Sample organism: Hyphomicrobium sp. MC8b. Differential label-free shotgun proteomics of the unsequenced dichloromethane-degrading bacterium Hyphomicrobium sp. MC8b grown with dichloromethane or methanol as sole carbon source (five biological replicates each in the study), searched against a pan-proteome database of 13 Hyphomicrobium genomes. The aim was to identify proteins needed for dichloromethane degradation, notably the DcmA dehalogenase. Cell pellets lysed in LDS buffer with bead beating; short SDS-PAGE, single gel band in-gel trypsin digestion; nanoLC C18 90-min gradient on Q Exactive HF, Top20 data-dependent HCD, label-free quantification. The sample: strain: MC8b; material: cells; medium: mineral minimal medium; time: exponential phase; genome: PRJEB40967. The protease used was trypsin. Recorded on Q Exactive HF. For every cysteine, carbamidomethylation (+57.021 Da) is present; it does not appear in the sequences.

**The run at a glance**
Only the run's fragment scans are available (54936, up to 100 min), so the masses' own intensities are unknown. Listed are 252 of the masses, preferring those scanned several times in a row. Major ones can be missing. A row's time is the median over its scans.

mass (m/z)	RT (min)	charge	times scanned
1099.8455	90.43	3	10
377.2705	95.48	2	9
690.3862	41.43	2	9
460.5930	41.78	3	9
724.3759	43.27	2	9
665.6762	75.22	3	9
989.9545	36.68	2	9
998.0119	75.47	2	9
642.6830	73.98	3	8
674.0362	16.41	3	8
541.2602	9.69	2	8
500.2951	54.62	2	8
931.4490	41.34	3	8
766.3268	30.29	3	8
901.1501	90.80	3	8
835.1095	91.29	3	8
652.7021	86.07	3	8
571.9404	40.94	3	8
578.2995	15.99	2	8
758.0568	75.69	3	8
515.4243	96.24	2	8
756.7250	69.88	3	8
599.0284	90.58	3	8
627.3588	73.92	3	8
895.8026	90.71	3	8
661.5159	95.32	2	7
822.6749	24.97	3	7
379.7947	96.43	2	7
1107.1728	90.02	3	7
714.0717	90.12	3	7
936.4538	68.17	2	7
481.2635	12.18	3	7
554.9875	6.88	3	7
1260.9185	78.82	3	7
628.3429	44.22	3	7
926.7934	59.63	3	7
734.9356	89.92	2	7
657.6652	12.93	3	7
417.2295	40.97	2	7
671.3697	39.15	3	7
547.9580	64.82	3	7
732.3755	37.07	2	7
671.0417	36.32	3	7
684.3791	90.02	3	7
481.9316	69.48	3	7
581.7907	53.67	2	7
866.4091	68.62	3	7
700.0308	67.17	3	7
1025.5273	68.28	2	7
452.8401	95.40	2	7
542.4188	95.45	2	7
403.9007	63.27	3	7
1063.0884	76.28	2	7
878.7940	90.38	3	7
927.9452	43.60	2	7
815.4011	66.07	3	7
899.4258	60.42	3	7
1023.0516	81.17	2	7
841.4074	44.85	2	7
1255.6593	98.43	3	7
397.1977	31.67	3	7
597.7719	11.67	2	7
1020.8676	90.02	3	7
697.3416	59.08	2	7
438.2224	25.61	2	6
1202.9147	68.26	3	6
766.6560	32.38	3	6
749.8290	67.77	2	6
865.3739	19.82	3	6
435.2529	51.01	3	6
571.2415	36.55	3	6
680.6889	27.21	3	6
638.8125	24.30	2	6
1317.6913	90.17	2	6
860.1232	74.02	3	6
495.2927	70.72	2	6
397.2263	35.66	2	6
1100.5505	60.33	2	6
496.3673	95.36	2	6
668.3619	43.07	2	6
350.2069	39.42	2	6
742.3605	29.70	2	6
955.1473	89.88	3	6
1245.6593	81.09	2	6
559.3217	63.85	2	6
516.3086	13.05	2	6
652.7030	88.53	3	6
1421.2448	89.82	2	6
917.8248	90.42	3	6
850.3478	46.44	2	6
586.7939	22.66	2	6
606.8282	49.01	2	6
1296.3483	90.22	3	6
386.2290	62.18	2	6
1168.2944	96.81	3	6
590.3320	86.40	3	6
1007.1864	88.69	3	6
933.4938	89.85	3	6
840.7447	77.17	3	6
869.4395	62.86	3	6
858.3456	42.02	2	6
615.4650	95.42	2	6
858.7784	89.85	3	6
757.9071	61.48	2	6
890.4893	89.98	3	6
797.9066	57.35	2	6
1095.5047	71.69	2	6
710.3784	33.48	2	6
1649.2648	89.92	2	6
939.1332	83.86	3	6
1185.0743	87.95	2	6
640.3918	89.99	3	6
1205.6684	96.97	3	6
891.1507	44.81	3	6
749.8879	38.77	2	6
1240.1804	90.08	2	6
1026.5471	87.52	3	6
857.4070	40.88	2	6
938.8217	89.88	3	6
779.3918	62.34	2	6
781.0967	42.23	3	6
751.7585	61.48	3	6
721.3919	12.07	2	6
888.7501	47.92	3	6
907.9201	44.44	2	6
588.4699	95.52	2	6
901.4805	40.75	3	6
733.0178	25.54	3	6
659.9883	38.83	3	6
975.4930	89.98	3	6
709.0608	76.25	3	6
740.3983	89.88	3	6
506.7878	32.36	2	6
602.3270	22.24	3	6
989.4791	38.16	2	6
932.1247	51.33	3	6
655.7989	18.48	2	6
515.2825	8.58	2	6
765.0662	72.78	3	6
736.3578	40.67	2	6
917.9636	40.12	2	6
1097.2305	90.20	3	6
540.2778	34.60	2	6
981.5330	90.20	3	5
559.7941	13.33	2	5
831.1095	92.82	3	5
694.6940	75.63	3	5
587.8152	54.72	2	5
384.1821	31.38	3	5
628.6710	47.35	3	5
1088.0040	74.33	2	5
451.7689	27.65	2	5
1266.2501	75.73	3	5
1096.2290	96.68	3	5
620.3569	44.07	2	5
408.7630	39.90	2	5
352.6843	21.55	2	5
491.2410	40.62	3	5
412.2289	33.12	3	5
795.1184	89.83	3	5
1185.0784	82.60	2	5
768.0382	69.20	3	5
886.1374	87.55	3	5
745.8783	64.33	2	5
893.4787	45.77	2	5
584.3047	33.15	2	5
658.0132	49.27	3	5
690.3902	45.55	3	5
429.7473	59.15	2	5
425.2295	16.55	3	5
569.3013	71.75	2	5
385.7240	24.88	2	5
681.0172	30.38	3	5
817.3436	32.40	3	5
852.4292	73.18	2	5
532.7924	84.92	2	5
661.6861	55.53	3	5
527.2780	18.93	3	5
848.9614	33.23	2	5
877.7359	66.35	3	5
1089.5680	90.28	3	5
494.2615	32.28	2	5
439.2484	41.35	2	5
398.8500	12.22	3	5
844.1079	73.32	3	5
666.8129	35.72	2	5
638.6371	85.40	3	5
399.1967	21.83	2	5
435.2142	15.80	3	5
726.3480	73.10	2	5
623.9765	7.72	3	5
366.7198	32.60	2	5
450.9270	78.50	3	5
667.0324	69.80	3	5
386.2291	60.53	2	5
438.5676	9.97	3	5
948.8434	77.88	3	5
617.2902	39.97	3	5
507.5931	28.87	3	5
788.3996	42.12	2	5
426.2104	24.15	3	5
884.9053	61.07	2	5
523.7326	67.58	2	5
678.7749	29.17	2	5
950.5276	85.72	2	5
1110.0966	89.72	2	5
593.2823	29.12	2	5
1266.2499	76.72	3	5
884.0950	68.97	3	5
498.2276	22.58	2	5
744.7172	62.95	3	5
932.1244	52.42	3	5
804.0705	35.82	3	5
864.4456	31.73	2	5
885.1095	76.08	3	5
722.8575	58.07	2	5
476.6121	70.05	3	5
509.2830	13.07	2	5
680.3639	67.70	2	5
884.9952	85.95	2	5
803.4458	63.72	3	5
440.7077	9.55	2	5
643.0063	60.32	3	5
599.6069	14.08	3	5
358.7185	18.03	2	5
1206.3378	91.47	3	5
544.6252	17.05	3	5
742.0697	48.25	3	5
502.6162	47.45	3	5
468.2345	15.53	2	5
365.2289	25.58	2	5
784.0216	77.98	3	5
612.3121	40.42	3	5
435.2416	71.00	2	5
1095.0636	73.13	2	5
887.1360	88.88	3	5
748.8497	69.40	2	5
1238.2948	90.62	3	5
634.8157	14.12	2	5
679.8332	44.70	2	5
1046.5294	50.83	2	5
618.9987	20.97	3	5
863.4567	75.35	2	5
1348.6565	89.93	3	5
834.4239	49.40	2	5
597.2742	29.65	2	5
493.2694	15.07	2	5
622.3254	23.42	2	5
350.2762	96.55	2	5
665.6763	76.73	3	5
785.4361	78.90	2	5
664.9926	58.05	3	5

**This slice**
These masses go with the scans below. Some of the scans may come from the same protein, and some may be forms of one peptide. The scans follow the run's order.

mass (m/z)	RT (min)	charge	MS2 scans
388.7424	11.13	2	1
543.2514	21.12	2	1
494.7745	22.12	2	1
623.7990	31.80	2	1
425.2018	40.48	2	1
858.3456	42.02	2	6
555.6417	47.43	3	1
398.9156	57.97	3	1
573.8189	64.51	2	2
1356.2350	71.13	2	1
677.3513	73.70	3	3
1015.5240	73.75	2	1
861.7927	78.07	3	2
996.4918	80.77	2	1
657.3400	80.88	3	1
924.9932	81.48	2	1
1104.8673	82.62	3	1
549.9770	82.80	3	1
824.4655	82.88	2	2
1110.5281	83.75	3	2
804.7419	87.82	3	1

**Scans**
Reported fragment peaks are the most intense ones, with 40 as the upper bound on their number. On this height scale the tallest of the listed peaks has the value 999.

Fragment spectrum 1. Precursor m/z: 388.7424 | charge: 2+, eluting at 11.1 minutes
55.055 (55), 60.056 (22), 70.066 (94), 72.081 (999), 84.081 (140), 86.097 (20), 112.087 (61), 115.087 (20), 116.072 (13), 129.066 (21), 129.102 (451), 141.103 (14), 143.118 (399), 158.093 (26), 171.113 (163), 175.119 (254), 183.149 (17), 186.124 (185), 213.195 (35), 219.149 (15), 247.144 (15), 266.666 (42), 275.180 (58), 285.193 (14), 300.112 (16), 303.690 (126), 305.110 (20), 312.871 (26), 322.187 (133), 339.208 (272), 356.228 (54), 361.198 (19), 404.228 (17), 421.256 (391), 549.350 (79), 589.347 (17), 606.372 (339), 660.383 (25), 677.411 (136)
First choice: VAGKVFR
Estimated probability: 99%
From: Serine--glyoxylate aminotransferase (SAMN04488557_3114, A0A1I7NRR5, Hyphomicrobium facile)
Annotation:
- imm. V, 72.08
- imm. K-NH3, 84.08
- imm. R-NH3, 112.09
- AG internal, 129.07
- a2, 143.12
- y1-NH3, 158.09
- b2, 171.11
- y1, 175.12
- GK internal, 186.12
- b5-H2O(2+), 219.15
- VF internal, 247.14
- y4-NH3(2+), 266.67
- y4(2+), 275.18
- GKV internal, 285.19
- y5(2+), 303.69
- y2, 322.19
- y6(2+), 339.21
- b4, 356.23
- y3-NH3, 404.23
- y3, 421.26
- y4, 549.35
- y5-NH3, 589.35
- y5, 606.37
- y6-NH3, 660.38
- y6, 677.41

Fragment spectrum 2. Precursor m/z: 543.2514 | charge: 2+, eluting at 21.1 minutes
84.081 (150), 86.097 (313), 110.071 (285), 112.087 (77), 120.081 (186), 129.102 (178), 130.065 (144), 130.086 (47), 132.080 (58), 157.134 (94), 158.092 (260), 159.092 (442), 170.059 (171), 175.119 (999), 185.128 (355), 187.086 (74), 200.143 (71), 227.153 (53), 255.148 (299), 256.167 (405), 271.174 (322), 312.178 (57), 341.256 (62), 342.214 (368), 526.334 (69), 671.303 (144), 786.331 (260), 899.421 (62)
First choice: WLDQACHR
Estimated probability: 99%
From: GDSL-like Lipase/Acylhydrolase family protein (SAMN04488557_1807, A0A1I7NEC0, Hyphomicrobium facile)
Annotation:
- imm. L/I, 86.10
- imm. H, 110.07
- imm. R-NH3, 112.09
- y1-NH3, 158.09
- imm. W, 159.09
- y1, 175.12
- y2, 312.18
- y5, 671.30
- y6, 786.33
- y7, 899.42

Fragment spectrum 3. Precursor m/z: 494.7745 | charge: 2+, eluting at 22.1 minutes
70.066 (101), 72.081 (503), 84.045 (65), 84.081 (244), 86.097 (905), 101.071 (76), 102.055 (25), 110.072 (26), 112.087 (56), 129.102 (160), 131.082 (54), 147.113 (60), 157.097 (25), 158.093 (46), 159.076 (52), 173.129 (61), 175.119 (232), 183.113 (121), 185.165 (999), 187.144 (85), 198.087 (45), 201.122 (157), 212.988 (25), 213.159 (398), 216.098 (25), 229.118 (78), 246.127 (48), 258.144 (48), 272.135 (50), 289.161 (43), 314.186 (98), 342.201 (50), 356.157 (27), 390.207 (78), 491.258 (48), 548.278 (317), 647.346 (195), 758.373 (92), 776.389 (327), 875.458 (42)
First choice: LVEVGTTNR
Estimated probability: 99%
From: L-seryl-tRNA(Sec) selenium transferase (selA, A0A1I7NGF7, Hyphomicrobium facile)
Annotation:
- imm. V, 72.08
- imm. E-H2O, 84.05
- imm. L/I, 86.10
- imm. E, 102.06
- imm. R-NH3, 112.09
- VG-CO internal, 129.10
- GT-CO internal, 131.08
- VG internal, 157.10
- y1-NH3, 158.09
- GT internal, 159.08
- y1, 175.12
- a2, 185.17
- TN-H2O internal, 198.09
- VE-CO internal, 201.12
- b2, 213.16
- TN internal, 216.10
- VE internal, 229.12
- VGT internal, 258.14
- y2-NH3, 272.14
- y2, 289.16
- b3, 342.20
- y3, 390.21
- y4, 491.26
- y5, 548.28
- y6, 647.35
- y7-H2O, 758.37
- y7, 776.39
- y8, 875.46

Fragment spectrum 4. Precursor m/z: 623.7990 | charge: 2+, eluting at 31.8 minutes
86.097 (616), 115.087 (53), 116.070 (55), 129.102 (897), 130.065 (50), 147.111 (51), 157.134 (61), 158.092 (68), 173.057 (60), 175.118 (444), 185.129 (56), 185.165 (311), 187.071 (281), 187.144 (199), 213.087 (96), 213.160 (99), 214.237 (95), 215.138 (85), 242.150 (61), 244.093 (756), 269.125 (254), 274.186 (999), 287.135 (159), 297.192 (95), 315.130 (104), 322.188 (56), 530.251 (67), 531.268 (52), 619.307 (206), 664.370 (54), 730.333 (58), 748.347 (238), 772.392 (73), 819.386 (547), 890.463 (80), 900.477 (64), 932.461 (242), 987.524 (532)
First choice: ADGALAETEDVR
Estimated probability: 99%
From: CBS domain-containing protein (SAMN04488557_3080, A0A1I7NRG0, Hyphomicrobium facile)
Annotation:
- imm. L/I, 86.10
- AL-CO internal, 157.13
- y1-NH3, 158.09
- DG internal, 173.06
- y1, 175.12
- AL internal, 185.13
- b2, 187.07
- GAL internal, 242.15
- b3, 244.09
- y2, 274.19
- a4, 287.14
- b4, 315.13
- y5, 619.31
- y6-H2O, 730.33
- y6, 748.35
- y7, 819.39
- y8, 932.46

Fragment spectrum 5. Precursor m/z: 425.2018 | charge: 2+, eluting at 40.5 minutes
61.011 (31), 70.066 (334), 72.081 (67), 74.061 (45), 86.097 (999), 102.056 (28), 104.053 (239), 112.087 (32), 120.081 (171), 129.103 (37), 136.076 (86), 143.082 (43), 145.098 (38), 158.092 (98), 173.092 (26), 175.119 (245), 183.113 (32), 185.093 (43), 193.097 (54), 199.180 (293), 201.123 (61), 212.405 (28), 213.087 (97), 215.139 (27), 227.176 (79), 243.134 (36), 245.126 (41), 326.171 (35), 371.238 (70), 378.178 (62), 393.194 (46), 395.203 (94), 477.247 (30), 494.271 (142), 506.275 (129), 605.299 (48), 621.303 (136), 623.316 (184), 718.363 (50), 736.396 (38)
First choice: MPDIM(ox)AR
Estimated probability: 99%
From: L-seryl-tRNA(Sec) selenium transferase (selA, A0A1I7NGF7, Hyphomicrobium facile)
Annotation:
- imm. P, 70.07
- imm. L/I, 86.10
- imm. M, 104.05
- imm. R-NH3, 112.09
- y1-NH3, 158.09
- y1, 175.12
- PD-CO internal, 185.09
- PD internal, 213.09
- y4-NH3(2+), 245.13
- PDI internal, 326.17
- y3, 393.19
- y4, 506.28
- y5, 621.30
- y6, 718.36

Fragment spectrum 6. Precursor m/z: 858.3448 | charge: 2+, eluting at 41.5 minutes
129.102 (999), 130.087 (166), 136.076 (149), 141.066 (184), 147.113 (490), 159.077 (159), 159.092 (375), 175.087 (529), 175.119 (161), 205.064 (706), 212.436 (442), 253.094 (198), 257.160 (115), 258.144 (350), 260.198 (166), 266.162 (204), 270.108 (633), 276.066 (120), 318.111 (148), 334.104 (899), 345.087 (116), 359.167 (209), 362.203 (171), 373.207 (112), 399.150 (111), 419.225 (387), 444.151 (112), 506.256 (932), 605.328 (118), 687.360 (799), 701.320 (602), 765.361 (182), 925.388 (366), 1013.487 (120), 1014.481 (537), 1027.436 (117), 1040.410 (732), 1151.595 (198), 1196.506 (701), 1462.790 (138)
First choice: M(ox)GEWGVDCCVSGSQK
Estimated probability: 99%
From: Serine--glyoxylate aminotransferase (SAMN04488557_3114, A0A1I7NRR5, Hyphomicrobium facile)
Annotation:
- y1-H2O, 129.10
- y1-NH3, 130.09
- b2-CH4SO, 141.07
- y1, 147.11
- imm. W, 159.09
- b2, 205.06
- y2-H2O, 257.16
- y2-NH3, 258.14
- b3-CH4SO, 270.11
- DC internal, 276.07
- b3, 334.10
- y3, 362.20
- y4, 419.23
- y5, 506.26
- y6, 605.33
- y7, 765.36
- y8, 925.39
- y9, 1040.41
- y11, 1196.51

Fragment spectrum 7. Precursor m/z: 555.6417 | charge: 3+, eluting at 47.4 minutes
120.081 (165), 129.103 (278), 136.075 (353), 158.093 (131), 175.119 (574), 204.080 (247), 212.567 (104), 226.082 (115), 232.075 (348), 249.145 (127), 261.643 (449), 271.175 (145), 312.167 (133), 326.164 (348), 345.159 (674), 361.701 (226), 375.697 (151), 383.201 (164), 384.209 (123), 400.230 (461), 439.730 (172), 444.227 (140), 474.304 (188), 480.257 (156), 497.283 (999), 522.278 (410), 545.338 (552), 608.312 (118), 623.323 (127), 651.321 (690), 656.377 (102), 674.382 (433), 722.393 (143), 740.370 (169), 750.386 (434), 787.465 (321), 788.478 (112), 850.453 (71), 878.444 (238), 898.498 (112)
First choice: HRLDEVQLEASVLR
Estimated probability: 99%
From: CBS domain-containing protein (SAMN04488557_3080, A0A1I7NRG0, Hyphomicrobium facile)
Annotation:
- y1-NH3, 158.09
- y1, 175.12
- b4(2+), 261.64
- y2-NH3, 271.18
- b5(2+), 326.16
- b6(2+), 375.70
- b7(2+), 439.73
- y4, 474.30
- b4, 522.28
- y5, 545.34
- a5, 623.32
- b5, 651.32
- y6-H2O, 656.38
- y6, 674.38
- a6, 722.39
- b6, 750.39
- y7, 787.47
- a7, 850.45
- b7, 878.44
- y8-NH3, 898.50

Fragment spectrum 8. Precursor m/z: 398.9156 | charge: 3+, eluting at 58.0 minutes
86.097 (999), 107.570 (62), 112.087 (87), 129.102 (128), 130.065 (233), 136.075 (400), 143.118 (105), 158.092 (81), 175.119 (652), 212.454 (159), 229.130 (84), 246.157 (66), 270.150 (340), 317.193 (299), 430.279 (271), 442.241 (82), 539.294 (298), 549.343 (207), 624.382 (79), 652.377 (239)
First choice: PGIRDLIIAAR
Estimated probability: 99%
From: CBS domain-containing protein (SAMN04488557_3080, A0A1I7NRG0, Hyphomicrobium facile)
Annotation:
- imm. L/I, 86.10
- imm. R-NH3, 112.09
- y1-NH3, 158.09
- y1, 175.12
- y2-NH3, 229.13
- y2, 246.16
- b5(2+), 270.15
- y3, 317.19
- y4, 430.28
- GIRD internal, 442.24
- b5, 539.29
- y10(2+), 549.34
- a6, 624.38
- b6, 652.38

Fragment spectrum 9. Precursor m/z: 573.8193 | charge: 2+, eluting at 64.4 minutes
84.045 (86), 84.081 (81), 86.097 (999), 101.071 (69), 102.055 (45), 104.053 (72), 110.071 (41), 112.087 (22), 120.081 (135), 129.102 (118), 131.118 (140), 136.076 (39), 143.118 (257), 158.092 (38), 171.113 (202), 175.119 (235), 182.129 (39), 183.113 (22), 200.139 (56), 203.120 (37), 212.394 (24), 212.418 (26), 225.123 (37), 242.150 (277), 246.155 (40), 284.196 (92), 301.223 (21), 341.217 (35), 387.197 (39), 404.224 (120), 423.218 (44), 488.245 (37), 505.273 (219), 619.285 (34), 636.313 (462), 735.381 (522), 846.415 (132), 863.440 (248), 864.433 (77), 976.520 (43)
First choice: VAAVASIMTQR
Estimated probability: 80%
Next best: other [20%]
From: CBS domain-containing protein (SAMN04488557_3080, A0A1I7NRG0, Hyphomicrobium facile), if the peptide is right
Annotation:
- imm. Q-NH3, 84.05
- imm. L/I, 86.10
- imm. Q, 101.07
- imm. M, 104.05
- imm. R-NH3, 112.09
- a2, 143.12
- y1-NH3, 158.09
- b2, 171.11
- y1, 175.12
- b3, 242.15
- b4, 341.22
- y3-NH3, 387.20
- y3, 404.22
- y6, 735.38
- y9, 976.52

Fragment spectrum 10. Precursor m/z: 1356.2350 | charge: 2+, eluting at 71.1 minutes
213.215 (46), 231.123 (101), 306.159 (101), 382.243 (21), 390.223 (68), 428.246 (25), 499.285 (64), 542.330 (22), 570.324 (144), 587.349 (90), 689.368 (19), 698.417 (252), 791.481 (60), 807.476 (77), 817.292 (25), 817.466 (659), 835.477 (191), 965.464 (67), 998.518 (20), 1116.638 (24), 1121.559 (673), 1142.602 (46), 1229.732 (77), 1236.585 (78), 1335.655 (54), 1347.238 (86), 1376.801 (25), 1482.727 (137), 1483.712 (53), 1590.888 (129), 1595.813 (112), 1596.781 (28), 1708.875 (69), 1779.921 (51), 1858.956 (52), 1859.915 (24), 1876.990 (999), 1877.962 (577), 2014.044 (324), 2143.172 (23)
First choice: unknown

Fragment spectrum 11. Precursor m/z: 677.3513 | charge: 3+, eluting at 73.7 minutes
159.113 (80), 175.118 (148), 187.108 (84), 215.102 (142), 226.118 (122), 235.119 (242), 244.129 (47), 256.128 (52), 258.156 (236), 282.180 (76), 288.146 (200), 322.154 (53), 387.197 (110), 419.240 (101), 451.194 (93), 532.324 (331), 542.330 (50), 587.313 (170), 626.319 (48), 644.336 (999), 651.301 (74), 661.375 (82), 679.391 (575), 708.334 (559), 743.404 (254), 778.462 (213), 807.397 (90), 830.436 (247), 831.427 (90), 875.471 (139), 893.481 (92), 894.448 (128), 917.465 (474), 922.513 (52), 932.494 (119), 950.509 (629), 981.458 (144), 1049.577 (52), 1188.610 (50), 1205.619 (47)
First choice: no peptide assigned

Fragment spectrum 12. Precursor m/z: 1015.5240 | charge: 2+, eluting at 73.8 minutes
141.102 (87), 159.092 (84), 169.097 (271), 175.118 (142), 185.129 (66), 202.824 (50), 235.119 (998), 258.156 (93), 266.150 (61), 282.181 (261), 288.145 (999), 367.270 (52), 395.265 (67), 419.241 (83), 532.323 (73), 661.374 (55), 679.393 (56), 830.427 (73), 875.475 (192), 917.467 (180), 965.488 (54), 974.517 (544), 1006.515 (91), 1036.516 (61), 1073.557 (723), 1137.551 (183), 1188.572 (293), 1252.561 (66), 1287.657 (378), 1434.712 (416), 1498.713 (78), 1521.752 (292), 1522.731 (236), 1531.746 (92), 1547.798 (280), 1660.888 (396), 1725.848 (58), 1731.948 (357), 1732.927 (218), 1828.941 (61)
First choice: no reliable match

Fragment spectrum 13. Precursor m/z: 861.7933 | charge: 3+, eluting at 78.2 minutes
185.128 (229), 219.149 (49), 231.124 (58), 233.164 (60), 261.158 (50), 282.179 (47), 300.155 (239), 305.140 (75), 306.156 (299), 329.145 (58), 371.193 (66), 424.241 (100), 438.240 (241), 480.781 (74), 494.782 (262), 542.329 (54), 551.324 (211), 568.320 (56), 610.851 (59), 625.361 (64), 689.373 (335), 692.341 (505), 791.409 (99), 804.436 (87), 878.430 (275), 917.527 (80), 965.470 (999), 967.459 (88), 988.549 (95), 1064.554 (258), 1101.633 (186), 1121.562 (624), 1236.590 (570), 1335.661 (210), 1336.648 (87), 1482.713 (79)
First choice: none found

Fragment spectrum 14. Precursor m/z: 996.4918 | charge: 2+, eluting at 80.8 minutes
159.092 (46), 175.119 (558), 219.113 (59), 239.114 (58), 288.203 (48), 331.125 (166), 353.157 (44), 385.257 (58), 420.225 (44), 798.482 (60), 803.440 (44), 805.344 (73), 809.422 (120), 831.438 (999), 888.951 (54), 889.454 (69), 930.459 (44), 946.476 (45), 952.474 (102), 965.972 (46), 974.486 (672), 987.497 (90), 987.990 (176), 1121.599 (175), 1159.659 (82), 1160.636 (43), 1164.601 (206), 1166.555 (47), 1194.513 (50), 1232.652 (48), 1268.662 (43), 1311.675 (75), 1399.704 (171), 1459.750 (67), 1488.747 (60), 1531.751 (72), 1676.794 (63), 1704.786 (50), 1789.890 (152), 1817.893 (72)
First choice: no reliable match

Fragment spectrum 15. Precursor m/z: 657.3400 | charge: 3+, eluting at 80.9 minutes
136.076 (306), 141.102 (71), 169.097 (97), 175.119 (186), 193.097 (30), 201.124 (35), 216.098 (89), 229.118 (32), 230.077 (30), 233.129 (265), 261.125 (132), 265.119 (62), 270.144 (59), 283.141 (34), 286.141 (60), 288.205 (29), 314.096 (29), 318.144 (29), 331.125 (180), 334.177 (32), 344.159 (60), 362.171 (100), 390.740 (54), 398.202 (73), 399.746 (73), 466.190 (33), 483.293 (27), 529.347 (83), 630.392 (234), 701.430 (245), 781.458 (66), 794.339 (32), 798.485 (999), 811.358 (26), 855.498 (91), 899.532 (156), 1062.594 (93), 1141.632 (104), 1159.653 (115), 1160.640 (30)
First choice: TNDLGYFPYTPATQLIR
Estimated probability: 99%
From: Serine--glyoxylate aminotransferase (SAMN04488557_3114, A0A1I7NRR5, Hyphomicrobium facile)
Annotation:
- imm. Y, 136.08
- PA-CO internal, 141.10
- PA internal, 169.10
- y1, 175.12
- DL-CO internal, 201.12
- b2, 216.10
- DL internal, 229.12
- ND internal, 230.08
- PY-CO internal, 233.13
- PY internal, 261.13
- YT internal, 265.12
- TPA internal, 270.14
- DLG internal, 286.14
- y2, 288.21
- b3-NH3, 314.10
- b3, 331.13
- LGY internal, 334.18
- PYT-H2O internal, 344.16
- PYT internal, 362.17
- y7-H2O(2+), 390.74
- PATQ internal, 398.20
- y7(2+), 399.75
- y4, 529.35
- y5, 630.39
- y6, 701.43
- y7-NH3, 781.46
- b7-NH3, 794.34
- y7, 798.49
- b7, 811.36
- y8, 899.53
- y9, 1062.59
- y10-H2O, 1141.63
- y10, 1159.65

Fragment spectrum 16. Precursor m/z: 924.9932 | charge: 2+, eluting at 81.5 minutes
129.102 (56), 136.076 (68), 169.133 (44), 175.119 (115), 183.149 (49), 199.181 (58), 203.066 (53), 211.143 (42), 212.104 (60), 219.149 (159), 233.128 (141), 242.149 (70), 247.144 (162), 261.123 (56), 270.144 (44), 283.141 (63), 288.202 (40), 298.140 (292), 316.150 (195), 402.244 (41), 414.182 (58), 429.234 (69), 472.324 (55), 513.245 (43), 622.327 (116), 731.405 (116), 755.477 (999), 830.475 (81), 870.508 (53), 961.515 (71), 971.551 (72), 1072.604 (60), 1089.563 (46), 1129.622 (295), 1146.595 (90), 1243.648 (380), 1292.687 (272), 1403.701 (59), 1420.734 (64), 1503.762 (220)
First choice: FVVPYPGGAMVTVQ(deam)IGGR
Estimated probability: 95%
From: GDSL-like Lipase/Acylhydrolase family protein (SAMN04488557_1807, A0A1I7NEC0, Hyphomicrobium facile)
Annotation:
- imm. Y, 136.08
- y1, 175.12
- PGG internal, 212.10
- a2, 219.15
- b2, 247.14
- PGGA internal, 283.14
- y4, 402.24
- PGGAM internal, 414.18
- VTVQ(deam) internal, 429.23
- y13(2+), 622.33
- y7, 731.41
- y8, 830.48
- y9, 961.52
- y11, 1089.56
- y12, 1146.60
- y13, 1243.65
- y15, 1503.76

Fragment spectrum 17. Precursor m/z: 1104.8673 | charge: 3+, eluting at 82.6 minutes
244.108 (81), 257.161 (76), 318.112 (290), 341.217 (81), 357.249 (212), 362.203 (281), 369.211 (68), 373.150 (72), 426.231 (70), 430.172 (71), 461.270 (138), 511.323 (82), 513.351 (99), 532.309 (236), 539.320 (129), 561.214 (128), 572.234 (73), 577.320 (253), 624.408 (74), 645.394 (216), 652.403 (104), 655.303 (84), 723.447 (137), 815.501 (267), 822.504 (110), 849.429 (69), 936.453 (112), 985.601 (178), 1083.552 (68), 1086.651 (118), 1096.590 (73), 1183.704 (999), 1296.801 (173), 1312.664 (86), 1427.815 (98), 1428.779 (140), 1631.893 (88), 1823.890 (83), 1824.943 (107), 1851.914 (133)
First choice: MGEWGVDCCVSGSQKGFMLPTGLGILAVSQK
Estimated probability: 90%
From: Serine--glyoxylate aminotransferase (SAMN04488557_3114, A0A1I7NRR5, Hyphomicrobium facile)
Annotation:
- WG internal, 244.11
- y2-H2O, 257.16
- b3, 318.11
- GLGI internal, 341.22
- y3, 362.20
- LPTG internal, 369.21
- GEW internal, 373.15
- GEWG internal, 430.17
- y4, 461.27
- y5, 532.31
- PTGLGI internal, 539.32
- b5, 561.21
- y6, 645.39
- y8, 815.50
- y10, 985.60
- y11, 1086.65
- y12, 1183.70
- y13, 1296.80
- y14, 1427.82

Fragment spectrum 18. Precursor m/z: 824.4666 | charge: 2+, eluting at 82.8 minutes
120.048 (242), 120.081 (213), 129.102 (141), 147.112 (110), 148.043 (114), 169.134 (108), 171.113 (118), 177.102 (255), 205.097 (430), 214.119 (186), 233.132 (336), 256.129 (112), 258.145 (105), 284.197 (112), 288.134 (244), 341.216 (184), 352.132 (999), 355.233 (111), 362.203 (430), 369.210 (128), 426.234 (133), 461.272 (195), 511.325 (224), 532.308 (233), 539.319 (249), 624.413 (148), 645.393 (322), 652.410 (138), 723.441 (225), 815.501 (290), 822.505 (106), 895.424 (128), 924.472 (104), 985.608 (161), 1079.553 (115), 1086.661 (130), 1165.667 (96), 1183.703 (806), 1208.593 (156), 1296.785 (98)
Compared with scan 17, the neutral mass is about 1664.66 Da lighter. Shared peaks include scan 17's y4, y5, y6, y8, y10, y11, y12 and y13.
First choice: GFM(ox)LPTGLGILAVSQK
Estimated probability: 90%
From: Serine--glyoxylate aminotransferase (SAMN04488557_3114, A0A1I7NRR5, Hyphomicrobium facile)
Annotation:
- imm. F, 120.08
- y1-H2O, 129.10
- y1, 147.11
- GL internal, 171.11
- a2, 177.10
- b2, 205.10
- PTG internal, 256.13
- y2-NH3, 258.15
- LGI internal, 284.20
- b3-CH4SO, 288.13
- GLGI internal, 341.22
- b3, 352.13
- GILA internal, 355.23
- y3, 362.20
- PTGLG internal, 426.23
- y4, 461.27
- y5, 532.31
- PTGLGI internal, 539.32
- y6, 645.39
- y8, 815.50
- y10, 985.61
- y11, 1086.66
- y12, 1183.70
- y13, 1296.79

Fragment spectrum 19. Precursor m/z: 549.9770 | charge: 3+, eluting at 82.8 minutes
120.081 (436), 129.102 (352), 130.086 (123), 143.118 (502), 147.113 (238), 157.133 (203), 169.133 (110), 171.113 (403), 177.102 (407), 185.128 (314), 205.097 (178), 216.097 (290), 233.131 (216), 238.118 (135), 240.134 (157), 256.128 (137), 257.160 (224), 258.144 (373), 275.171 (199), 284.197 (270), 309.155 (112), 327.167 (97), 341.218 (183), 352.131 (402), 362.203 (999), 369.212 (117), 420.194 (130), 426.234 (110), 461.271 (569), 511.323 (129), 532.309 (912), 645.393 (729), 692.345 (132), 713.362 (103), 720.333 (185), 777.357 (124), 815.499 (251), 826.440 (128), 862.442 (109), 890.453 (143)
Same neutral mass as scan 18, at another charge and at about the same time. Shared peaks include scan 18's b2, b3, y1, y3, y4, y5, y6 and y8.
First choice: GFM(ox)LPTGLGILAVSQK
Estimated probability: 99%
From: Serine--glyoxylate aminotransferase (SAMN04488557_3114, A0A1I7NRR5, Hyphomicrobium facile)
Annotation:
- imm. F, 120.08
- y1-H2O, 129.10
- y1-NH3, 130.09
- GL-CO internal, 143.12
- y1, 147.11
- LA-CO internal, 157.13
- GL internal, 171.11
- a2, 177.10
- LA internal, 185.13
- b2, 205.10
- SQ internal, 216.10
- PTG-H2O internal, 238.12
- PTG internal, 256.13
- y2-H2O, 257.16
- y2-NH3, 258.14
- y2, 275.17
- LGI internal, 284.20
- GLGI internal, 341.22
- b3, 352.13
- y3, 362.20
- LPTG internal, 369.21
- PTGLG internal, 426.23
- y4, 461.27
- y5, 532.31
- y6, 645.39
- a7, 692.35
- b7, 720.33
- y8, 815.50
- b9-CH4SO, 826.44

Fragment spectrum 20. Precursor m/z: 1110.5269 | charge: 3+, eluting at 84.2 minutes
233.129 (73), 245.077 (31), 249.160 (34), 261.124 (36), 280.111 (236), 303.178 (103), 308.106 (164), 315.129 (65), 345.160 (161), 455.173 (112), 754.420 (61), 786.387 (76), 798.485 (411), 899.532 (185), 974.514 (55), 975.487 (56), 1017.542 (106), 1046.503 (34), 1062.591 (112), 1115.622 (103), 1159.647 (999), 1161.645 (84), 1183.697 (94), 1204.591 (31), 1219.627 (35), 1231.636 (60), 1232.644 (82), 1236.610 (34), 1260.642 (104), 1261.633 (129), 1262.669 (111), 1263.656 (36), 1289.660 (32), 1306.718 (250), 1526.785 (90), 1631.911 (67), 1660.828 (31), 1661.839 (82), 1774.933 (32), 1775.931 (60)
Relative to scan 15, this peptide measures about 1359.56 Da heavier. The peaks in common include that scan's y7, y8, y9 and y10.
First choice: CFFSWEDM(ox)IKTNDLGYFPYTPATQLIR
Estimated probability: 90%
From: Serine--glyoxylate aminotransferase (SAMN04488557_3114, A0A1I7NRR5, Hyphomicrobium facile)
Annotation:
- ED internal, 245.08
- M(ox)I internal, 261.12
- a2, 280.11
- b2, 308.11
- b3, 455.17
- y7, 798.49
- y8, 899.53
- y9, 1062.59
- y10, 1159.65
- y11, 1306.72
- y13, 1526.79

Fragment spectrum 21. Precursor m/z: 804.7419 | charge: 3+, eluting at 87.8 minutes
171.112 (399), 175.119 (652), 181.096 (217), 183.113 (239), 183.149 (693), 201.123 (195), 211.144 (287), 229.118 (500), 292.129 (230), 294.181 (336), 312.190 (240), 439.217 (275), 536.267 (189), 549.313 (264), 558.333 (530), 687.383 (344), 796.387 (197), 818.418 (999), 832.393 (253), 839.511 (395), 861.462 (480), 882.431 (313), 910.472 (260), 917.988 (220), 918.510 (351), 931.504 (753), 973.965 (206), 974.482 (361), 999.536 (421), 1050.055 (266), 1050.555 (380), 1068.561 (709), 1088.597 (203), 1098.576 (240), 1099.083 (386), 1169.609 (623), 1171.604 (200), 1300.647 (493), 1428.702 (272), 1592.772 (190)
First choice: no confident match

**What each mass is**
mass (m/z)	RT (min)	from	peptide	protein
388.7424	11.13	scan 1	VAGKVFR	Serine--glyoxylate aminotransferase (A0A1I7NRR5)
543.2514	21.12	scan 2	WLDQACHR	GDSL-like Lipase/Acylhydrolase family protein (A0A1I7NEC0)
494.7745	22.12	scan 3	LVEVGTTNR	selA
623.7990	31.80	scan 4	ADGALAETEDVR	CBS domain-containing protein (A0A1I7NRG0)
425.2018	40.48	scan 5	MPDIM(ox)AR	selA
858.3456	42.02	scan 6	M(ox)GEWGVDCCVSGSQK	Serine--glyoxylate aminotransferase (A0A1I7NRR5)
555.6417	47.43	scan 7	HRLDEVQLEASVLR	CBS domain-containing protein (A0A1I7NRG0)
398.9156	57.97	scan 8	PGIRDLIIAAR	CBS domain-containing protein (A0A1I7NRG0)
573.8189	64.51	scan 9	VAAVASIMTQR (uncertain)	CBS domain-containing protein (A0A1I7NRG0), if the peptide is right
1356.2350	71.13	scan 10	unassigned	-
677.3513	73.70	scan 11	unassigned	-
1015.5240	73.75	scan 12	unassigned	-
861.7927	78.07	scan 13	unassigned	-
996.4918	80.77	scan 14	unassigned	-
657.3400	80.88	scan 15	TNDLGYFPYTPATQLIR	Serine--glyoxylate aminotransferase (A0A1I7NRR5)
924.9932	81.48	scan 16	FVVPYPGGAMVTVQ(deam)IGGR	GDSL-like Lipase/Acylhydrolase family protein (A0A1I7NEC0)
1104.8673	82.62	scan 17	MGEWGVDCCVSGSQKGFMLPTGLGILAVSQK	Serine--glyoxylate aminotransferase (A0A1I7NRR5)
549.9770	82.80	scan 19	GFM(ox)LPTGLGILAVSQK	Serine--glyoxylate aminotransferase (A0A1I7NRR5)
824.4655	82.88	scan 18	GFM(ox)LPTGLGILAVSQK	Serine--glyoxylate aminotransferase (A0A1I7NRR5)
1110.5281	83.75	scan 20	CFFSWEDM(ox)IKTNDLGYFPYTPATQLIR	Serine--glyoxylate aminotransferase (A0A1I7NRR5)
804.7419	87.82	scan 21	unassigned	-

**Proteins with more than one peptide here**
- Scans 1, 6, 15, 17, 18, 19 and 20: 6 peptides of Serine--glyoxylate aminotransferase (SAMN04488557_3114, A0A1I7NRR5, Hyphomicrobium facile). These scans cover residues 182-212, 227-253 and 337-343 of its 405 residues.
- Scans 2 and 16: 2 peptides of GDSL-like Lipase/Acylhydrolase family protein (SAMN04488557_1807, A0A1I7NEC0, Hyphomicrobium facile). These scans cover residues 183-200 and 276-283 of its 816 residues.
- Scans 3 and 5: 2 peptides of L-seryl-tRNA(Sec) selenium transferase (selA, A0A1I7NGF7, Hyphomicrobium facile). These scans cover residues 185-191 and 196-204 of its 477 residues.
- Scans 4, 7 and 8: 3 peptides of CBS domain-containing protein (SAMN04488557_3080, A0A1I7NRG0, Hyphomicrobium facile). These scans cover residues 10-21, 101-111 and 390-403 of its 410 residues. Scan 9 may belong here too.